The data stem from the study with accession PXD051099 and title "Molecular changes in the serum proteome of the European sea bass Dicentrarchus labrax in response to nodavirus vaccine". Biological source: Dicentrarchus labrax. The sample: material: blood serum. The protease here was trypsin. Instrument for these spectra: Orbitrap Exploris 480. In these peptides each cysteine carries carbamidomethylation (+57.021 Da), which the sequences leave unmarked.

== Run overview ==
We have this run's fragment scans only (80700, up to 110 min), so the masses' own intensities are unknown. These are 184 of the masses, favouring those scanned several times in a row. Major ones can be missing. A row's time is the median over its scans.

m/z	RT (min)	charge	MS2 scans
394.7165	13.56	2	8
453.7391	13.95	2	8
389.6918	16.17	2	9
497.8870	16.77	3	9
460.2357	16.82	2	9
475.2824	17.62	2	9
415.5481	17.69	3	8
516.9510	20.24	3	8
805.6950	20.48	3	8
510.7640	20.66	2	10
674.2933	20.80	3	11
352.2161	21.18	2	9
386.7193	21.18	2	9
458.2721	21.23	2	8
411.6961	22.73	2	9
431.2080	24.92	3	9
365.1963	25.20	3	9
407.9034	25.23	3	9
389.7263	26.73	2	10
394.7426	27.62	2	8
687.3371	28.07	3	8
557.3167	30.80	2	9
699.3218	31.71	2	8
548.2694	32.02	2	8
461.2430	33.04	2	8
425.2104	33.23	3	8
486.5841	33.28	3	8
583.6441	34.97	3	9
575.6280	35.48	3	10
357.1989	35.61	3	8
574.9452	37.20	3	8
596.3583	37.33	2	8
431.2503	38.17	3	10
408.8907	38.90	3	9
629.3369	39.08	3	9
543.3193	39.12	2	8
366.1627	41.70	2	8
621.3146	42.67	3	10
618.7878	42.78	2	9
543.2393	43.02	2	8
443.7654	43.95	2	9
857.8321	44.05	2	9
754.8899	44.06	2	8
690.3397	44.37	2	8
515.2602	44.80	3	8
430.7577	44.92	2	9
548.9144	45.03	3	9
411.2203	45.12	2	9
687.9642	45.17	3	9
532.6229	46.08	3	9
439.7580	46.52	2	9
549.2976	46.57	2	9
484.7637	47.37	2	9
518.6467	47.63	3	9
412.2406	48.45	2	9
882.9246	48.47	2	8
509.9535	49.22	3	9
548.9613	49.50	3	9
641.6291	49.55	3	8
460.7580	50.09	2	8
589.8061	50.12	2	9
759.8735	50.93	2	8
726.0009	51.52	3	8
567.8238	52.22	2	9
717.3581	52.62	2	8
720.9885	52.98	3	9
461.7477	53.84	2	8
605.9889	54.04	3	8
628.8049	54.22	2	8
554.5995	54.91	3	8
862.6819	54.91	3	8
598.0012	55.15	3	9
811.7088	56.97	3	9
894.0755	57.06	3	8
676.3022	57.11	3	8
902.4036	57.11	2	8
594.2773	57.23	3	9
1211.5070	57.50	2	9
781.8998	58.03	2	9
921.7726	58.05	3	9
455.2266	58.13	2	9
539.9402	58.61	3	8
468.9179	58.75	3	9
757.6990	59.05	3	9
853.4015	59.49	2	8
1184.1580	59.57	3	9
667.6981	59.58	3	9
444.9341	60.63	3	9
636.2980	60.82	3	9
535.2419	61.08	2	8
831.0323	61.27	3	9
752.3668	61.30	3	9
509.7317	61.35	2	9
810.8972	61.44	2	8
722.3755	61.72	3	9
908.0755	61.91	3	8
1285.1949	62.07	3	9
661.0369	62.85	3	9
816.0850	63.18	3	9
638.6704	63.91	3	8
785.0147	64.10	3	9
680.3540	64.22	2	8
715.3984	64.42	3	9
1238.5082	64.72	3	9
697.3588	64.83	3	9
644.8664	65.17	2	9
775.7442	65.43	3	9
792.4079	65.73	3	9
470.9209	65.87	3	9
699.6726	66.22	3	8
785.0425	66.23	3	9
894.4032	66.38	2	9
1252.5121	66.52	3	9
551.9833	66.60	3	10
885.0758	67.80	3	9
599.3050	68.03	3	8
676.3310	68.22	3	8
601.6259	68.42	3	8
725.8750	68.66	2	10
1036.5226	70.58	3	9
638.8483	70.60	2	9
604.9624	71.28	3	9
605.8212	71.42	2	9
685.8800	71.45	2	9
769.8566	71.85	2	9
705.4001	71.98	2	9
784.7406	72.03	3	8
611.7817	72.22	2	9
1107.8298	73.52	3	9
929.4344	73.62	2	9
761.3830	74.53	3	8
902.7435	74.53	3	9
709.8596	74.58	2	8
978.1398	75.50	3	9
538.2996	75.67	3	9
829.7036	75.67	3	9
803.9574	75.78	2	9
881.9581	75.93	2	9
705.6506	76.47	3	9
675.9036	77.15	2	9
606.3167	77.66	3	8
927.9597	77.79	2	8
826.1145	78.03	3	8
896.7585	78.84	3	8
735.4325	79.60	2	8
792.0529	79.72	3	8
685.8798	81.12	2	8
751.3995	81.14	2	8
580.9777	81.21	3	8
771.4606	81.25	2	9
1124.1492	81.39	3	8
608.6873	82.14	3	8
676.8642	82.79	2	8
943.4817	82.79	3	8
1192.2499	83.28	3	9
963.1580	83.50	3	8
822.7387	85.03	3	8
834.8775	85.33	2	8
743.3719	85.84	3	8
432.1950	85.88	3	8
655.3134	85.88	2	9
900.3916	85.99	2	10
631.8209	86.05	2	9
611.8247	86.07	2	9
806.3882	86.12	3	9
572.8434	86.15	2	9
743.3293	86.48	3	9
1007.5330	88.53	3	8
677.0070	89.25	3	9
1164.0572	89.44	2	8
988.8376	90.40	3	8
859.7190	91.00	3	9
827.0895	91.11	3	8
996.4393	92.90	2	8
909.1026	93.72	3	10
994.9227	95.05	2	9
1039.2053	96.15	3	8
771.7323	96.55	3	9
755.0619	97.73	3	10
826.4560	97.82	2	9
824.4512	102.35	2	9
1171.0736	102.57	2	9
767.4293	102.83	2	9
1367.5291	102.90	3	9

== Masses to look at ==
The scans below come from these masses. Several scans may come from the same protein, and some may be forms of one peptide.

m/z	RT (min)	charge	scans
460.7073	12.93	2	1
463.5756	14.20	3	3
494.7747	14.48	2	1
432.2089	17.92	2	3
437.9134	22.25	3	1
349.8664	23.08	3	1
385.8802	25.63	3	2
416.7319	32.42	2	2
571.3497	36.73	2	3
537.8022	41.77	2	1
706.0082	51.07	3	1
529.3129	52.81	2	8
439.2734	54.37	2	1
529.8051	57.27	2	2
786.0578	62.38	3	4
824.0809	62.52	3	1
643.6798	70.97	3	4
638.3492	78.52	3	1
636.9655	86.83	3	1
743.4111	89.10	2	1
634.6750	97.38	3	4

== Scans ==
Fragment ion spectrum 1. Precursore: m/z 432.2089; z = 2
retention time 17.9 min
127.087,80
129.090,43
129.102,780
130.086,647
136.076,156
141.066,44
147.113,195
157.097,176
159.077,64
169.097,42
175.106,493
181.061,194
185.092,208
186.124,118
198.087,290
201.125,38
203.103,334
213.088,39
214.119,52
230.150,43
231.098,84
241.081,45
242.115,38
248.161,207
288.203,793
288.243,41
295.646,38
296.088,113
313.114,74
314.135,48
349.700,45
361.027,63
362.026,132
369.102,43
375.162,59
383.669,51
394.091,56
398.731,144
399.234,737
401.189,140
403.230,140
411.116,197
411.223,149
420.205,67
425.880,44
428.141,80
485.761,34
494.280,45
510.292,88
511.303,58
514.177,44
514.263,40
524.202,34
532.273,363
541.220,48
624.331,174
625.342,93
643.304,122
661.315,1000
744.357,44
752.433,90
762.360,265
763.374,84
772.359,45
Best match: TTEEDLR
How sure: firm, 99%
Matched peaks:
a2	175.106
b2-H2O	185.092
b2	203.103
y2	288.203
b3-H2O	314.135
y3	403.230
y4-H2O	514.263
y4	532.273
y5-H2O	643.304
y5	661.315
y6-H2O	744.357
y6	762.360

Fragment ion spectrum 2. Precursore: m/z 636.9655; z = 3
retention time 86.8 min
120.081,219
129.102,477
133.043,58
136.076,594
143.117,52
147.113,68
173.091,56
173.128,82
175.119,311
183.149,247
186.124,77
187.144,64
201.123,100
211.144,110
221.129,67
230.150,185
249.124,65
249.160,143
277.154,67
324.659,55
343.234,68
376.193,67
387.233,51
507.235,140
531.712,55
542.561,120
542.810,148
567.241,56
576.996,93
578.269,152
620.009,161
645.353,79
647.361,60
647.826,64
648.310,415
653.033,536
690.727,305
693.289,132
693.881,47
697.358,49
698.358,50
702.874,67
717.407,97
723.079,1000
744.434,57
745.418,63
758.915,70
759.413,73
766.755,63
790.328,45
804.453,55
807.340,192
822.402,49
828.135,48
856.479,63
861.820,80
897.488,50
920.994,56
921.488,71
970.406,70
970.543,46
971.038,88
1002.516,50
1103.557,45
Best match: LYTFVTDVYNDAMNSR
How sure: firm, 99%
Matched peaks:
imm(F)	120.081
imm(Y)	136.076
y1	175.119
a2	249.160
b2	277.154
y3	376.193
y4	507.235
y5	578.269
y6	693.289
y7	807.340
b7-H2O	822.402
y8	970.406

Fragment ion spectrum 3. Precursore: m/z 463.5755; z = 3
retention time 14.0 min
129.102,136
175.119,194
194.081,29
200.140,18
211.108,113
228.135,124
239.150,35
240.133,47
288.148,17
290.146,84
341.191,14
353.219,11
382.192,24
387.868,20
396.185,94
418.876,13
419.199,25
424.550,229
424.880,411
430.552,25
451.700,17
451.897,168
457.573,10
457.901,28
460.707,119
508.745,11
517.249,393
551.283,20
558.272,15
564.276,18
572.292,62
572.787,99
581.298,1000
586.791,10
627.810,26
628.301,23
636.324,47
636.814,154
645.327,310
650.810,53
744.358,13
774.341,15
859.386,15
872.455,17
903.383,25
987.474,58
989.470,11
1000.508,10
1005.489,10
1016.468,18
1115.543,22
Best match: VQKLESEREDR
How sure: firm, 99%
Matched peaks:
y1	175.119
a2	200.140
b2-NH3	211.108
b2	228.135
y4^2	288.148
y2	290.146
y9^3	387.868
y6^2	396.185
y10^3	430.552
y7-H2O^2	451.700
precursor-H2O^3	457.573
precursor-NH3^3	457.901
y7^2	460.707
y8^2	517.249
y9-H2O^2	572.292
y9-NH3^2	572.787
y9^2	581.298
y10-H2O^2	636.324
y10-NH3^2	636.814
y10^2	645.327
y6-NH3	774.341
y7-NH3	903.383
y8-NH3	1016.468

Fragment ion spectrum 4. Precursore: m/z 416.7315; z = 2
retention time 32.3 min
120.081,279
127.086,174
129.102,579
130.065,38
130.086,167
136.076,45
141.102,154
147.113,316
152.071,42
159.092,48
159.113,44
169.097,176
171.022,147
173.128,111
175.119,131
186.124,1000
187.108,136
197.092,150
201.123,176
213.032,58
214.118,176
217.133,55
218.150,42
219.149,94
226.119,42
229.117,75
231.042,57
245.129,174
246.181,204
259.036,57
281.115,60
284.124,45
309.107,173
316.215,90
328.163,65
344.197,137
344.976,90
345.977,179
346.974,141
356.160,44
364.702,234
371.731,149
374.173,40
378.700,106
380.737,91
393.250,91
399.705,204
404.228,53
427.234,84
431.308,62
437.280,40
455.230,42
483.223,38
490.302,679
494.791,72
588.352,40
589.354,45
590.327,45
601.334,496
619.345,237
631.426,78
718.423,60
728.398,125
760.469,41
Best match: NVEPFVK
How sure: firm, 99%
Matched peaks:
imm(F)	120.081
y1-H2O	129.102
y1-NH3	130.086
y1	147.113
a2	186.124
b2-NH3	197.092
internal VE-CO	201.123
b2	214.118
internal PF-CO	217.133
internal VE	229.117
internal PF	245.129
y2	246.181
internal PFV	344.197
internal EPF-H2O	356.160
internal EPF	374.173
y3	393.250
y4	490.302
y5-H2O	601.334
y5	619.345

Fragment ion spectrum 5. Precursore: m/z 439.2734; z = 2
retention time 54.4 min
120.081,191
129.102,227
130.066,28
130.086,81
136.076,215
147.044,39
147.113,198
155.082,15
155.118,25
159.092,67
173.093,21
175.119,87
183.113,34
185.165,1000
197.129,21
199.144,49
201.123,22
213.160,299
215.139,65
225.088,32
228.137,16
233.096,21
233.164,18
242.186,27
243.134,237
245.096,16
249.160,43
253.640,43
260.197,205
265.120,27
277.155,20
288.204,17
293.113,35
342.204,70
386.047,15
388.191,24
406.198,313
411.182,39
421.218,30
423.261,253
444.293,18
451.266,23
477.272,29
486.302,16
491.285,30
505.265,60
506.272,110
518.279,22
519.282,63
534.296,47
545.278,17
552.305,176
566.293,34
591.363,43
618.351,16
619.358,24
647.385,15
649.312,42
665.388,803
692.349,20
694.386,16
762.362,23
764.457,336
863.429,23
Best match: IVIEYLK
How sure: firm, 99%
Matched peaks:
y1-H2O	129.102
y1-NH3	130.086
imm(Y)	136.076
y1	147.113
a2	185.165
b2	213.160
internal IE-CO	215.139
y2-H2O	242.186
internal IE	243.134
internal YL-CO	249.160
y2	260.197
internal EY-CO	265.120
internal YL	277.155
internal EY	293.113
internal VIE	342.204
internal IEY	406.198
y3	423.261
internal VIEY	505.265
internal IEYL	519.282
y4-H2O	534.296
y4	552.305
b5	618.351
y5	665.388
y6	764.457

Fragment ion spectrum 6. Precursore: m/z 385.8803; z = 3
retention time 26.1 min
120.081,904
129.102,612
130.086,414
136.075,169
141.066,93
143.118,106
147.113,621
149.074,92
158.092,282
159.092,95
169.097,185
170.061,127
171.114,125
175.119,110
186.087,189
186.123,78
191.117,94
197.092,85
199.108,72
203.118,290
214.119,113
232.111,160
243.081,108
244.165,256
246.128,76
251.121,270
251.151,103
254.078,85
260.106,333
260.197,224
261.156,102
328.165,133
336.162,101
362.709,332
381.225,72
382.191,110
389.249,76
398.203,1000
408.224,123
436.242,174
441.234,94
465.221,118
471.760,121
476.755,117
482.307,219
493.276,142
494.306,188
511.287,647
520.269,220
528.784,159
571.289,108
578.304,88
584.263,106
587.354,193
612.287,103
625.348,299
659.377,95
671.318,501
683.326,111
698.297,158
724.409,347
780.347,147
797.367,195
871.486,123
Best match: VNAFHNNVIK
How sure: firm, 99%
Matched peaks:
imm(F)	120.081
y1-H2O	129.102
y1-NH3	130.086
y1	147.113
a2	186.123
b2-NH3	197.092
b2	214.119
y2	260.197
y6^2	362.709
y7^2	436.242
internal HNNV	465.221
y8^2	471.760
y9-NH3^2	520.269
y9^2	528.784
y5	587.354
b6	683.326
y6	724.409
b7-NH3	780.347
b7	797.367
y7	871.486

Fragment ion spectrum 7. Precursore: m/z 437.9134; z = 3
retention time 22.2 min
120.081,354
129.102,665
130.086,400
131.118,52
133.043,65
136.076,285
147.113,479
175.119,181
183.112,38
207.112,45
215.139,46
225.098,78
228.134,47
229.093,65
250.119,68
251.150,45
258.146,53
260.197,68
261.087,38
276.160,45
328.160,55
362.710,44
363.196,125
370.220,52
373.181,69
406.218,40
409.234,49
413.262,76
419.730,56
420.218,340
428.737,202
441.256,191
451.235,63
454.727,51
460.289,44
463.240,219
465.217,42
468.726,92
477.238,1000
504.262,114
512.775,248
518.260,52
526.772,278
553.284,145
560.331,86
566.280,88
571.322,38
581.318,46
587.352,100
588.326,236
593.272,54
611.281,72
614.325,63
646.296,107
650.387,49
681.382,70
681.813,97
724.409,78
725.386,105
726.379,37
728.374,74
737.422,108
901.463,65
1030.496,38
Compared with scan 6, the neutral mass is about 156.10 Da heavier. Shared peaks include that scan's y1, y2, y5, y6 and y6^2. Shifted by that mass: scan 6's b2 to 370.220 (b3 here).
Best match: RVNAFHNNVIK
How sure: firm, 99%
Matched peaks:
b2-NH3^2	120.081
y1-H2O	129.102
y1-NH3	130.086
y1	147.113
internal NN	229.093
y2	260.197
internal NNV	328.160
y6^2	362.710
b6^2	363.196
b3	370.220
a4	413.262
b7^2	420.218
b4	441.256
internal HNNV	465.217
b8-NH3^2	468.726
b8^2	477.238
b9-NH3^2	518.260
b9^2	526.772
a5	560.331
y5	587.352
b5	588.326
y6	724.409
b6	725.386

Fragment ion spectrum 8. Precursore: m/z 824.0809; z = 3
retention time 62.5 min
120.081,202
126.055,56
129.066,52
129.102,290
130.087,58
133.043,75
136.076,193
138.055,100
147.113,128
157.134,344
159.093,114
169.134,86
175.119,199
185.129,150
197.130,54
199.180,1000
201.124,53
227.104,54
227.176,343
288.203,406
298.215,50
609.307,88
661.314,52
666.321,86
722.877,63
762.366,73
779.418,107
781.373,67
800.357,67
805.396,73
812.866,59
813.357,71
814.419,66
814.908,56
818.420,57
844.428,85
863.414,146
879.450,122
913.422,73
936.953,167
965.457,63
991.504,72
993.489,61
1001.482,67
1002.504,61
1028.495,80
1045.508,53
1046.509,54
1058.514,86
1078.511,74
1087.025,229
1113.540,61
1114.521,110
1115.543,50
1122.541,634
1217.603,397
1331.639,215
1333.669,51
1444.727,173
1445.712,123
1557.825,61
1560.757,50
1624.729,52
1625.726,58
Against scan 1, this peptide measures about 1606.82 Da heavier. The peaks in common include scan 1's y2, y5 and y6.
Best match: LIAGNEDAEILNPEKTTEEDLR
How sure: firm, 99%
Matched peaks:
internal AG	129.066
internal IA-CO	157.134
y1	175.119
internal IA	185.129
a2	199.180
internal PE	227.104
b2	227.176
y2	288.203
b3	298.215
y10^2	609.307
y5	661.314
y11^2	666.321
y12^2	722.877
y6	762.366
y13^2	779.418
precursor-NH3^3	818.420
y7	863.414
y15^2	879.450
b9	913.422
y16^2	936.953
y8	991.504
y17^2	1001.482
y18^2	1058.514
y19-NH3^2	1078.511
y19^2	1087.025
y20-H2O^2	1113.540
y20^2	1122.541
y10	1217.603
y11	1331.639
b13-NH3	1333.669
y12	1444.727
y13	1557.825

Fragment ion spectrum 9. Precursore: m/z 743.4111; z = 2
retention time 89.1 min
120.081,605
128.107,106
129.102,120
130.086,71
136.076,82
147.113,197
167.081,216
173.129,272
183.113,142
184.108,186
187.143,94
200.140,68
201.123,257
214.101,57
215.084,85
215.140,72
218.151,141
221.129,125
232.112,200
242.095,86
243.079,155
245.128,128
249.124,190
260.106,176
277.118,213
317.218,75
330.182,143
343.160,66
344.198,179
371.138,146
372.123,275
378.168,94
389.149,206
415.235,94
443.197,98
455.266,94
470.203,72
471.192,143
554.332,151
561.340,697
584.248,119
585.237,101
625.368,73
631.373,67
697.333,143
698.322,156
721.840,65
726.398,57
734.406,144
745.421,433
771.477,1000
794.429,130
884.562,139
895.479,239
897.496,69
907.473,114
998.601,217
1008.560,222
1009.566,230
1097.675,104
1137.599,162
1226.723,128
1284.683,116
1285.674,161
Best match: QMEVNIPLPFVAK
How sure: firm, 99%
Matched peaks:
imm(F)	120.081
y1-H2O	129.102
y1-NH3	130.086
y1	147.113
y2-H2O	200.140
y2-NH3	201.123
y2	218.151
a2	232.112
b2-H2O	242.095
b2-NH3	243.079
internal PF	245.128
b2	260.106
y3	317.218
internal EVN	343.160
internal PFV	344.198
b3-H2O	371.138
b3-NH3	372.123
b3	389.149
internal PFVA	415.235
internal PLPF	455.266
b4-H2O	470.203
b4-NH3	471.192
internal PLPFV	554.332
y5	561.340
b5-H2O	584.248
b5-NH3	585.237
internal PLPFVA	625.368
b6-H2O	697.333
b6-NH3	698.322
precursor-H2O^2	734.406
y7	771.477
y8	884.562
b8-H2O	907.473
y9	998.601
y10	1097.675
y11	1226.723
Further peaks fit a co-eluting peptide: VTFELTYEELLK, charge 2, m/z 742.90; its peaks: y6 794.429, y7 895.479, y8 1008.560, y9 1137.599

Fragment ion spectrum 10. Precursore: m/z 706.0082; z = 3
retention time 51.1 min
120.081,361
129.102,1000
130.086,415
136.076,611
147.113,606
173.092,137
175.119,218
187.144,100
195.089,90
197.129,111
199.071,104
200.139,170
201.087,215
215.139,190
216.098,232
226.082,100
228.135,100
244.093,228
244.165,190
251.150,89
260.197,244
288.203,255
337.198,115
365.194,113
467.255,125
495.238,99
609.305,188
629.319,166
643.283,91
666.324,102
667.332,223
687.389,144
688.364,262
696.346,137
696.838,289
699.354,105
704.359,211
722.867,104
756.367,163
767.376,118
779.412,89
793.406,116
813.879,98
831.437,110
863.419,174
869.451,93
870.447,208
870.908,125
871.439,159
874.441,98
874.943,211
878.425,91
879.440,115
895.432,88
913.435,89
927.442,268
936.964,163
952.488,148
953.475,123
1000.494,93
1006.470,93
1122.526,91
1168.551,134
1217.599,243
Compared with scan 8, the neutral mass is about 354.22 Da lighter. Recurring here: scan 8's y2, y7, y10, y10^2, y11^2, y12^2, y13^2 and y16^2.
Best match: NEDAEILNPEKTTEEDLR
How sure: firm, 99%
Matched peaks:
y1	175.119
a2	216.098
b2-H2O	226.082
b2	244.093
y2	288.203
y10^2	609.305
y11^2	666.324
y12^2	722.867
y13^2	779.412
y7	863.419
y15-H2O^2	870.447
y16^2	936.964
y10	1217.599

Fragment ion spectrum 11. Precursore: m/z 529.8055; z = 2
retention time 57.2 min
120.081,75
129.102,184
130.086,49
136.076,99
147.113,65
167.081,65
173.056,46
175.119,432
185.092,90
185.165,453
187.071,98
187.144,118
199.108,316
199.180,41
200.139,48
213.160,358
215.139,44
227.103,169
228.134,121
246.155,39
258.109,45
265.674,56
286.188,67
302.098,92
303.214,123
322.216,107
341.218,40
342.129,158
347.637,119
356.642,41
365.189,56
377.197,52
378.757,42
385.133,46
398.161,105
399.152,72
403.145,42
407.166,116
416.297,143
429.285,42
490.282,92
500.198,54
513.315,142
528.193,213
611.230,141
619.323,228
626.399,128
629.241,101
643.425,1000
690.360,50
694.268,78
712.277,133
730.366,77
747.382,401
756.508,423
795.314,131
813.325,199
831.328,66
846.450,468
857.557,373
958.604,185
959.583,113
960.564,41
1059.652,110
Best match: VLVQQ[Deamidated]LMAR
How sure: firm, 98%
Matched peaks:
y1	175.119
a2	185.165
b2	213.160
y2	246.155
internal LVQ	341.218
y3	377.197
y4	490.282
y5	619.323
y6	747.382
y7	846.450

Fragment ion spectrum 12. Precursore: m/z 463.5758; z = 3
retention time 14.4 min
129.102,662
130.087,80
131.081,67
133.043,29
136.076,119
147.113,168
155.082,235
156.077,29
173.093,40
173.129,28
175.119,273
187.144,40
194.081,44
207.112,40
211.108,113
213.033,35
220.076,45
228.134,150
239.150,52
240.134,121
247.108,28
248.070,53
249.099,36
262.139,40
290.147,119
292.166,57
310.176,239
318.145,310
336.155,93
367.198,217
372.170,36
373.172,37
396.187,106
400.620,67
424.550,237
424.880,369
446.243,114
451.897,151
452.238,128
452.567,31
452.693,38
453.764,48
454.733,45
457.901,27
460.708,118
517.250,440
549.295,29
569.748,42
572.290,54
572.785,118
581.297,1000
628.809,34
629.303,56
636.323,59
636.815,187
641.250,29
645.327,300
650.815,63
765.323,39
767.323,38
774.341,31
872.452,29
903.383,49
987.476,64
Same precursor as scan 3 and at about the same time. The peaks in common include scan 3's b2, y1, y2, y6^2, y7^2, y8^2, y9^2 and y10^2.
Best match: VQKLESEREDR
How sure: firm, 99%
Matched peaks:
y1	175.119
b2-NH3	211.108
b2	228.134
y2	290.147
y6^2	396.187
precursor-NH3^3	457.901
y7^2	460.708
y8^2	517.250
y9-H2O^2	572.290
y9-NH3^2	572.785
y9^2	581.297
y10-H2O^2	636.323
y10-NH3^2	636.815
y10^2	645.327
y6-NH3	774.341
y7-NH3	903.383

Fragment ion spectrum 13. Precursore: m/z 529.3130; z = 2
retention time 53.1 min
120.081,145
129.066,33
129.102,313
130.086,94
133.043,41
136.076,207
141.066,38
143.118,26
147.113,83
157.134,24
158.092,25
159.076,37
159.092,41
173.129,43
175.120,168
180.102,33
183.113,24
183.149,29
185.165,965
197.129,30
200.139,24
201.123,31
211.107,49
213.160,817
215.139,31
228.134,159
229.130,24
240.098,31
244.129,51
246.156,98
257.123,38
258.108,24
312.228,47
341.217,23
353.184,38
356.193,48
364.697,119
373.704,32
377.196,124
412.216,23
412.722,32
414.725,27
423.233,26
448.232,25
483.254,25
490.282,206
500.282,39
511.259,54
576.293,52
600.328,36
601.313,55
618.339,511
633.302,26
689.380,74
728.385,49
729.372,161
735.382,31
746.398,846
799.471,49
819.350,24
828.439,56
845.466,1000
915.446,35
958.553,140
Compared with scan 11, this peptide measures about 0.99 Da lighter. Recurring here: that scan's b2, y1, y2, y3 and y4. Shifted by that mass: that scan's y5 to 618.339, y6 to 746.398, y7 to 845.466.
Best match: VLVQQLMAR
How sure: firm, 99%
Matched peaks:
y1-NH3	158.092
y1	175.120
a2	185.165
internal VQ-CO	200.139
b2	213.160
internal VQ	228.134
y2-NH3	229.130
y2	246.156
internal QQ	257.123
b3	312.228
internal LVQ	341.217
internal VQQ	356.193
y6^2	373.704
y3	377.196
y7-NH3^2	414.725
y7^2	423.233
y4	490.282
y5-NH3	601.313
y5	618.339
y6-NH3	729.372
y6	746.398
y7-NH3	828.439
y7	845.466
y8	958.553

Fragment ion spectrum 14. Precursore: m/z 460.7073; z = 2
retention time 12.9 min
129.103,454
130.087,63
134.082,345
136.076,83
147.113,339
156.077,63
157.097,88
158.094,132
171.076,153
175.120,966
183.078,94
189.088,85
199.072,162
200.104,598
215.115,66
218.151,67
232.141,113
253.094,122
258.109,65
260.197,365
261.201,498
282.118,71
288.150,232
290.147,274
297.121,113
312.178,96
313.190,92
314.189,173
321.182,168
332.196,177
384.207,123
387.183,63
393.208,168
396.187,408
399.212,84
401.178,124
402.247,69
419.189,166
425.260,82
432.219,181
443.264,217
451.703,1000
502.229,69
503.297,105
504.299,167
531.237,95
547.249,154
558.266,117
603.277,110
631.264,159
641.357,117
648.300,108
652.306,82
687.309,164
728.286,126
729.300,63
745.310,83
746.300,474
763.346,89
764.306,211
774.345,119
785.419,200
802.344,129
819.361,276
Relative to scan 3, the neutral mass is about 468.30 Da lighter. Recurring here: that scan's y1, y2, y4^2 and y6^2.
Best match: ESEREDR
How sure: firm, 99%
Matched peaks:
y1-NH3	158.094
y1	175.120
a2	189.088
b2-H2O	199.072
y4^2	288.150
y2	290.147
y6-H2O^2	387.183
y6^2	396.187
y3-H2O	401.178
y3	419.189
precursor-H2O^2	451.703
b4	502.229
y4-NH3	558.266
a5	603.277
b5	631.264
y5-NH3	687.309
b6-H2O	728.286
b6	746.300
y6-NH3	774.345

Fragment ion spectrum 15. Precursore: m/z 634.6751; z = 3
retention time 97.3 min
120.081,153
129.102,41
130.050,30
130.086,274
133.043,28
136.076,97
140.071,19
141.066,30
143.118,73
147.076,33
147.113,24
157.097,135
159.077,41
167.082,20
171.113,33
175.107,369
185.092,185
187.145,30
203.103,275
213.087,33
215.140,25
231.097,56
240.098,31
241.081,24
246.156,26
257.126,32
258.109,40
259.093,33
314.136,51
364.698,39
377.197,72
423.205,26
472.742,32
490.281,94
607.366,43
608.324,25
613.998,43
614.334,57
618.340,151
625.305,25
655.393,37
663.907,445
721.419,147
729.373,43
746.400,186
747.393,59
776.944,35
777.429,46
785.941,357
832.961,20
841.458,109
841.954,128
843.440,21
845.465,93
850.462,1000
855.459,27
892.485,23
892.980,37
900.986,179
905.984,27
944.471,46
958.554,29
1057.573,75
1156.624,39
Compared with scan 13, this peptide measures about 844.39 Da heavier. Recurring here: that scan's y2, y3, y4, y5, y6, y7 and y8. Moved by the same mass: scan 13's b3 to 1156.624 (b10 here).
Best match: TTEEDLRVLVQQLMAR
How sure: firm, 99%
Matched peaks:
a2	175.107
b2-H2O	185.092
b2	203.103
internal TE-H2O	213.087
internal TE	231.097
internal EE-H2O	241.081
y2	246.156
internal QQ	257.126
internal EE	259.093
b3-H2O	314.136
y3	377.197
b7^2	423.205
b8^2	472.742
y4	490.281
y10^2	607.366
y5	618.340
y11-NH3^2	655.393
y11^2	663.907
y12^2	721.419
y6-NH3	729.373
y6	746.400
y13-H2O^2	776.944
y13-NH3^2	777.429
y13^2	785.941
y14-H2O^2	841.458
y14-NH3^2	841.954
y7	845.465
y14^2	850.462
y15^2	900.986
b8	944.471
y8	958.554
b10	1156.624

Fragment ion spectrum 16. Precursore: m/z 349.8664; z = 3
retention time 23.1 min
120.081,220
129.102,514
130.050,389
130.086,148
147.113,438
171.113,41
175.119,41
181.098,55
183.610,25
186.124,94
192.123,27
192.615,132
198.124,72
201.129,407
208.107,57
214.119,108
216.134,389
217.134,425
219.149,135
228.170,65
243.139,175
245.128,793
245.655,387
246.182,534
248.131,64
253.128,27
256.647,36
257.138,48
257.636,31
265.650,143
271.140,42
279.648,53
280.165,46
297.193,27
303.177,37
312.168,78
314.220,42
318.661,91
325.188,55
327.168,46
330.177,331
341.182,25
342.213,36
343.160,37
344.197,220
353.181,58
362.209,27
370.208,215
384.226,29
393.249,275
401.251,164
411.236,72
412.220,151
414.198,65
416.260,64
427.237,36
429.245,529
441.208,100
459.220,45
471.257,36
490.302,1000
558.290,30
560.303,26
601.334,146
Relative to scan 4, this peptide measures about 215.13 Da heavier. Recurring here: that scan's y1, y2, y3 and y4. Moved by the same mass: that scan's b2 to 429.245 (b4 here).
Best match: SKNVEPFVK
How sure: firm, 99%
Matched peaks:
imm(F)	120.081
y1-H2O	129.102
y1-NH3	130.086
y1	147.113
internal NV-CO	186.124
b2-H2O	198.124
internal NV	214.119
b2	216.134
internal PF-CO	217.134
y2-H2O	228.170
internal PF	245.128
y4^2	245.655
y2	246.182
b5^2	279.648
b3-H2O	312.168
b3	330.177
internal KNV	342.213
internal NVE	343.160
internal PFV	344.197
y3	393.249
a4	401.251
b4-H2O	411.236
b4-NH3	412.220
b4	429.245
internal KNVE	471.257
y4	490.302
b5	558.290
y5-H2O	601.334

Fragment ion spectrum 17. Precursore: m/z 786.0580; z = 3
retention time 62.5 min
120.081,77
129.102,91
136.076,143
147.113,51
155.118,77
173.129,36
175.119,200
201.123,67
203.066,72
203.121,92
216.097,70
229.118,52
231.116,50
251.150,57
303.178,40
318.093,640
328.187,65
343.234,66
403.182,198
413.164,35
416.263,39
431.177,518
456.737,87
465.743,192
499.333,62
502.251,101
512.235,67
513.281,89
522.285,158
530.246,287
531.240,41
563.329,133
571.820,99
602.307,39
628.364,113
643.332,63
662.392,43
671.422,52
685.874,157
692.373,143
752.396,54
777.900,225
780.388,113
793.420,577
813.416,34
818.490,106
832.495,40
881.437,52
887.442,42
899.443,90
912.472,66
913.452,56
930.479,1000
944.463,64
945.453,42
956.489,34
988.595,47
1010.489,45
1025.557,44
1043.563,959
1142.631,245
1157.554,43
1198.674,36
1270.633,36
Best match: unassigned

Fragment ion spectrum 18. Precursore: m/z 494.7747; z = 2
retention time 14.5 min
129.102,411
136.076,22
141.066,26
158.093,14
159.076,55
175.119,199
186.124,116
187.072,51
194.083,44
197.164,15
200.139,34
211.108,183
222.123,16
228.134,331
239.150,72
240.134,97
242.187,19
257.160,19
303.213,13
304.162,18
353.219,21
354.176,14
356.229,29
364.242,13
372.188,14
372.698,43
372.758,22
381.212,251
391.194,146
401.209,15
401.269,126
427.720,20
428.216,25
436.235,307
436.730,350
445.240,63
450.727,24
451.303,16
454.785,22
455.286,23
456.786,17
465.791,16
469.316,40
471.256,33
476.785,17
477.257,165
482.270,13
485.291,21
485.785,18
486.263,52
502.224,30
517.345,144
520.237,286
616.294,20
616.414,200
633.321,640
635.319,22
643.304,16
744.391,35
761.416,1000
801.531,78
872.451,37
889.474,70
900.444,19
Compared with scan 3, this peptide measures about 400.17 Da lighter. The peaks in common include that scan's b2 and y1. Moved by the same mass, divided by the ion's charge: that scan's y9^2 to 381.212 (y6^2 here), y10^2 to 445.240 (y7^2 here).
Best match: VQKLESER
How sure: firm, 99%
Matched peaks:
y1-NH3	158.093
y1	175.119
a2	200.139
b2-NH3	211.108
b2	228.134
internal KL	242.187
internal QK	257.160
y2	304.162
b3	356.229
y6-NH3^2	372.698
y6^2	381.212
y3	391.194
y7-H2O^2	436.235
y7-NH3^2	436.730
y7^2	445.240
b4-H2O	451.303
b4	469.316
precursor-NH3^2	486.263
y4-H2O	502.224
y4	520.237
y5-NH3	616.294
y5	633.321
y6-NH3	744.391
y6	761.416
y7-NH3	872.451
y7	889.474

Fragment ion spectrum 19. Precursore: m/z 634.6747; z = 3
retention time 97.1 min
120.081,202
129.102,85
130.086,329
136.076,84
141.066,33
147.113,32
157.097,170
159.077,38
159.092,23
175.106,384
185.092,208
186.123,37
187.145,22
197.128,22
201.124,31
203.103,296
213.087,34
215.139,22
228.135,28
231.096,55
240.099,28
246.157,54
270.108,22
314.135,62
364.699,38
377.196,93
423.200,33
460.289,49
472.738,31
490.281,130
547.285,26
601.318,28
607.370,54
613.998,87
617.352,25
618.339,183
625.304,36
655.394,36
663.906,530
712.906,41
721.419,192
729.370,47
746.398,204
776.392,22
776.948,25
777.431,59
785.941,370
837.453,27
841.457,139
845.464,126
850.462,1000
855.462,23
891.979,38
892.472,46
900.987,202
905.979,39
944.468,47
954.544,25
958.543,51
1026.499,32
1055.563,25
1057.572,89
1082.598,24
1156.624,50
Same precursor as scan 15 and at about the same time. Shared peaks include that scan's y6, y7, y8, y11^2, y12^2, y13^2, y14^2 and y15^2.
Best match: TTEEDLRVLVQQLMAR
How sure: firm, 99%
Matched peaks:
a2	175.106
b2-H2O	185.092
b2	203.103
internal TE-H2O	213.087
internal VQ	228.135
internal TE	231.096
y2	246.157
b3-H2O	314.135
y3	377.196
b7^2	423.200
b8^2	472.738
y4	490.281
y5-NH3	601.318
y5	618.339
y11-NH3^2	655.394
y11^2	663.906
y12-NH3^2	712.906
y12^2	721.419
y6-NH3	729.370
y6	746.398
y13-NH3^2	777.431
y13^2	785.941
y14-H2O^2	841.457
y7	845.464
y14^2	850.462
y15-H2O^2	891.979
y15-NH3^2	892.472
y15^2	900.987
b8	944.468
y8	958.543
b10	1156.624

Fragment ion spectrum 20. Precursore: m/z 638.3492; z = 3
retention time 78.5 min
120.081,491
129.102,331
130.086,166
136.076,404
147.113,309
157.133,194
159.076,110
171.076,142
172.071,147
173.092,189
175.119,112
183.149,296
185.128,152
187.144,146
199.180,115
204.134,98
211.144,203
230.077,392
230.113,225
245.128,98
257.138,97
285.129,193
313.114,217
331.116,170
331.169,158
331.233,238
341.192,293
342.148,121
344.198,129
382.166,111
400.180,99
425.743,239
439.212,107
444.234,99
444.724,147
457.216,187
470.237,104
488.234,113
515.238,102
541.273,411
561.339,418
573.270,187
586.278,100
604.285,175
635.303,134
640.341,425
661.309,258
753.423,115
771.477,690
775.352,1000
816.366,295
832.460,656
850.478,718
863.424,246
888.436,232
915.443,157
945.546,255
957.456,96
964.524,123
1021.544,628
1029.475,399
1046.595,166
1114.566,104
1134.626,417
Compared with scan 9, the neutral mass is about 427.22 Da heavier. The peaks in common include scan 9's y1, y5 and y7. Moved by the same mass: scan 9's b3 to 816.366 (b7 here).
Best match: VGDRQMEVNIPLPFVAK
How sure: good, 90%
Matched peaks:
imm(F)	120.081
a2	129.102
y1-NH3	130.086
y1	147.113
internal PFV	344.198
internal GDRQ	457.216
b9^2	515.238
y5	561.339
y7	771.477
b7	816.366
b8	915.443
b9	1029.475
Further peaks fit a co-eluting peptide: DNTIDCIIAIK, charge 2, m/z 638.33; its peaks: b2 230.077, y3 331.233, y7 832.460, y8 945.546, y9 1046.595

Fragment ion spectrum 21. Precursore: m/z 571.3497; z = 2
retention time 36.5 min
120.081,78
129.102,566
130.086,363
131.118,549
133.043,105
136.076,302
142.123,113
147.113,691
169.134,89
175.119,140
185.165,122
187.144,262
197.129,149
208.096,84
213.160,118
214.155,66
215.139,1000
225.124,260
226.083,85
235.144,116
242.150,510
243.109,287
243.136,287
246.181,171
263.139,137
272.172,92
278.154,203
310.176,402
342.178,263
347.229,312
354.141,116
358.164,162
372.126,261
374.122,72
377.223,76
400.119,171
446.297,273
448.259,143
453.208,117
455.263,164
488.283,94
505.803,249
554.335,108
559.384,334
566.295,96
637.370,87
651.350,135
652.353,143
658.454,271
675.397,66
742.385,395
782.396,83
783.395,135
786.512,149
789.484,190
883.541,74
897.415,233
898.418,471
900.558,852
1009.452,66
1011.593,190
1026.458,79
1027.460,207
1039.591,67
Best match: IQNQVIVTVK
How sure: firm, 99%
Matched peaks:
y1-H2O	129.102
y1-NH3	130.086
y1	147.113
a2	214.155
b2-NH3	225.124
b2	242.150
y2	246.181
internal NQV	342.178
y3	347.229
y4	446.297
internal NQVI	455.263
y9-H2O^2	505.803
y5	559.384
b5-NH3	566.295
y6	658.454
y7	786.512
y8	900.558
y9-NH3	1011.593
Further peaks fit a co-eluting peptide: LEDMYNQVK, charge 2, m/z 570.27; its peaks: b2 243.136, b3 358.164, y4 488.283, y5 651.350, y7 897.415, y8 1026.458

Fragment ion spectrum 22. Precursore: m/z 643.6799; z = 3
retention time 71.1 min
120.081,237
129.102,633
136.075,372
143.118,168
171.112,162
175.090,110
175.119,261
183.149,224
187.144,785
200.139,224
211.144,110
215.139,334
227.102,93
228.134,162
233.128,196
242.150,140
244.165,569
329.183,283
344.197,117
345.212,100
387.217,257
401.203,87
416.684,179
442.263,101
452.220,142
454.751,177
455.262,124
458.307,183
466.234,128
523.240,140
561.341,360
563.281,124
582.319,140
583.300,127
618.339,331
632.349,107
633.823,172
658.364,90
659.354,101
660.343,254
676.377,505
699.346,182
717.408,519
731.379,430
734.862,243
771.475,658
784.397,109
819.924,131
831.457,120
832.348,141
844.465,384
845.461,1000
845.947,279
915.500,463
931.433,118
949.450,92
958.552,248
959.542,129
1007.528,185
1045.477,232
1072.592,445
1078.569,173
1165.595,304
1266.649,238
Relative to scan 20, the neutral mass is about 15.99 Da heavier. The peaks in common include scan 20's y5 and y7. Moved by the same mass, divided by the ion's charge: scan 20's b8 to 931.433, b9 to 1045.477, b9^2 to 523.240.
Best match: VGDRQM[Oxidation]EVNIPLPFVAK
How sure: good, 90%
Matched peaks:
imm(F)	120.081
a2	129.102
y2-H2O	200.139
b7^2	416.684
b9^2	523.240
y5	561.341
y7	771.475
b8	931.433
b9	1045.477
Further peaks fit a co-eluting peptide: TLNLQVCALVR, charge 2, m/z 643.87; its peaks: y1 175.119, b2 215.139, b3 329.183, y4 458.307, y5 618.339, y6 717.408, y8 958.552, y9 1072.592

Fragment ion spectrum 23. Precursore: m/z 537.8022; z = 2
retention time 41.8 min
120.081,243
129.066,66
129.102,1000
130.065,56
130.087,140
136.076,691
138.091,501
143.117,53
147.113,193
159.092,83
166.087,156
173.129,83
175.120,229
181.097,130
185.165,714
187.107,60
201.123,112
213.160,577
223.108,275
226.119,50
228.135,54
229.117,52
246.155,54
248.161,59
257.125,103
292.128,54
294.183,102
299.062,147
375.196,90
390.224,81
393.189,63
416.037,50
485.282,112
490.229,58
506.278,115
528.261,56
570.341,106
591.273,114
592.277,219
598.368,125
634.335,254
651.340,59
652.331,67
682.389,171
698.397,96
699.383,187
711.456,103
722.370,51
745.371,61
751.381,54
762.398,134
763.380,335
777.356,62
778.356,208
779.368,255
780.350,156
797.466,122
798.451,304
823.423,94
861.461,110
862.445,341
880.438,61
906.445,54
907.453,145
Relative to scan 11, this peptide measures about 15.99 Da heavier. Recurring here: scan 11's b2, y1 and y2. Shifted by that mass: scan 11's y3 to 393.189, y4 to 506.278, y6 to 763.380, y7 to 862.445.
Best match: VLVQ[Deamidated]QLM[Oxidation]AR
How sure: firm, 98%
Matched peaks:
y1	175.120
a2	185.165
b2	213.160
y2	246.155
y3	393.189
y4	506.278
y5-CH4SO	570.341
y5	634.335
y6-CH4SO	699.383
y6	763.380
y7-CH4SO	798.451
y7	862.445

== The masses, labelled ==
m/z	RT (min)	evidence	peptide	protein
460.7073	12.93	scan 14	ESEREDR	C1q domain-containing protein (A0A8P4KRU9)
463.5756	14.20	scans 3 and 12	VQKLESEREDR	C1q domain-containing protein (A0A8P4KRU9)
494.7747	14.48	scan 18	VQKLESER	C1q domain-containing protein (A0A8P4KRU9)
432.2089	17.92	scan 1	TTEEDLR	C1q domain-containing protein (A0A8P4KRU9)
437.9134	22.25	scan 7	RVNAFHNNVIK	pum2
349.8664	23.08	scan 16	SKNVEPFVK	pum2
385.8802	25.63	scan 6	VNAFHNNVIK	pum2
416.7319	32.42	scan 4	NVEPFVK	pum2
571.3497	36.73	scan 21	IQNQVIVTVK	pum2
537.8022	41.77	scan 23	VLVQ[Deamidated]QLM[Oxidation]AR	C1q domain-containing protein (A0A8P4KRU9)
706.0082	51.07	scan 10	NEDAEILNPEKTTEEDLR	C1q domain-containing protein (A0A8P4KRU9)
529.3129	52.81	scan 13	VLVQQLMAR	C1q domain-containing protein (A0A8P4KRU9)
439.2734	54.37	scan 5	IVIEYLK	pum2
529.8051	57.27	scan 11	VLVQQ[Deamidated]LMAR	C1q domain-containing protein (A0A8P4KRU9)
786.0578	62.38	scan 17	unknown	-
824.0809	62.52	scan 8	LIAGNEDAEILNPEKTTEEDLR	C1q domain-containing protein (A0A8P4KRU9)
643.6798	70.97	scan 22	VGDRQM[Oxidation]EVNIPLPFVAK	pum2
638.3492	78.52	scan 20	VGDRQMEVNIPLPFVAK	pum2
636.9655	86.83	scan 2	LYTFVTDVYNDAMNSR	pum2
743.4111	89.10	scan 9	QMEVNIPLPFVAK	pum2
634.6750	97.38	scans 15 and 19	TTEEDLRVLVQQLMAR	C1q domain-containing protein (A0A8P4KRU9)

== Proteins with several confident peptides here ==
- Scans 1, 3, 8, 10, 11, 12, 13, 14, 15, 18, 19 and 23: 8 peptides of C1q domain-containing protein (LOC127368400, A0A8P4KRU9). These scans cover residues 20-61 of its 197 residues.
- Scans 2, 4, 5, 6, 7, 9, 16, 20, 21 and 22: 9 peptides of Vitellogenin domain-containing protein (pum2, A0A8C4GTF6). These scans cover residues 3108-3117, 3157-3172, 3187-3193, 3225-3235 and 3241-3266 of its 3268 residues.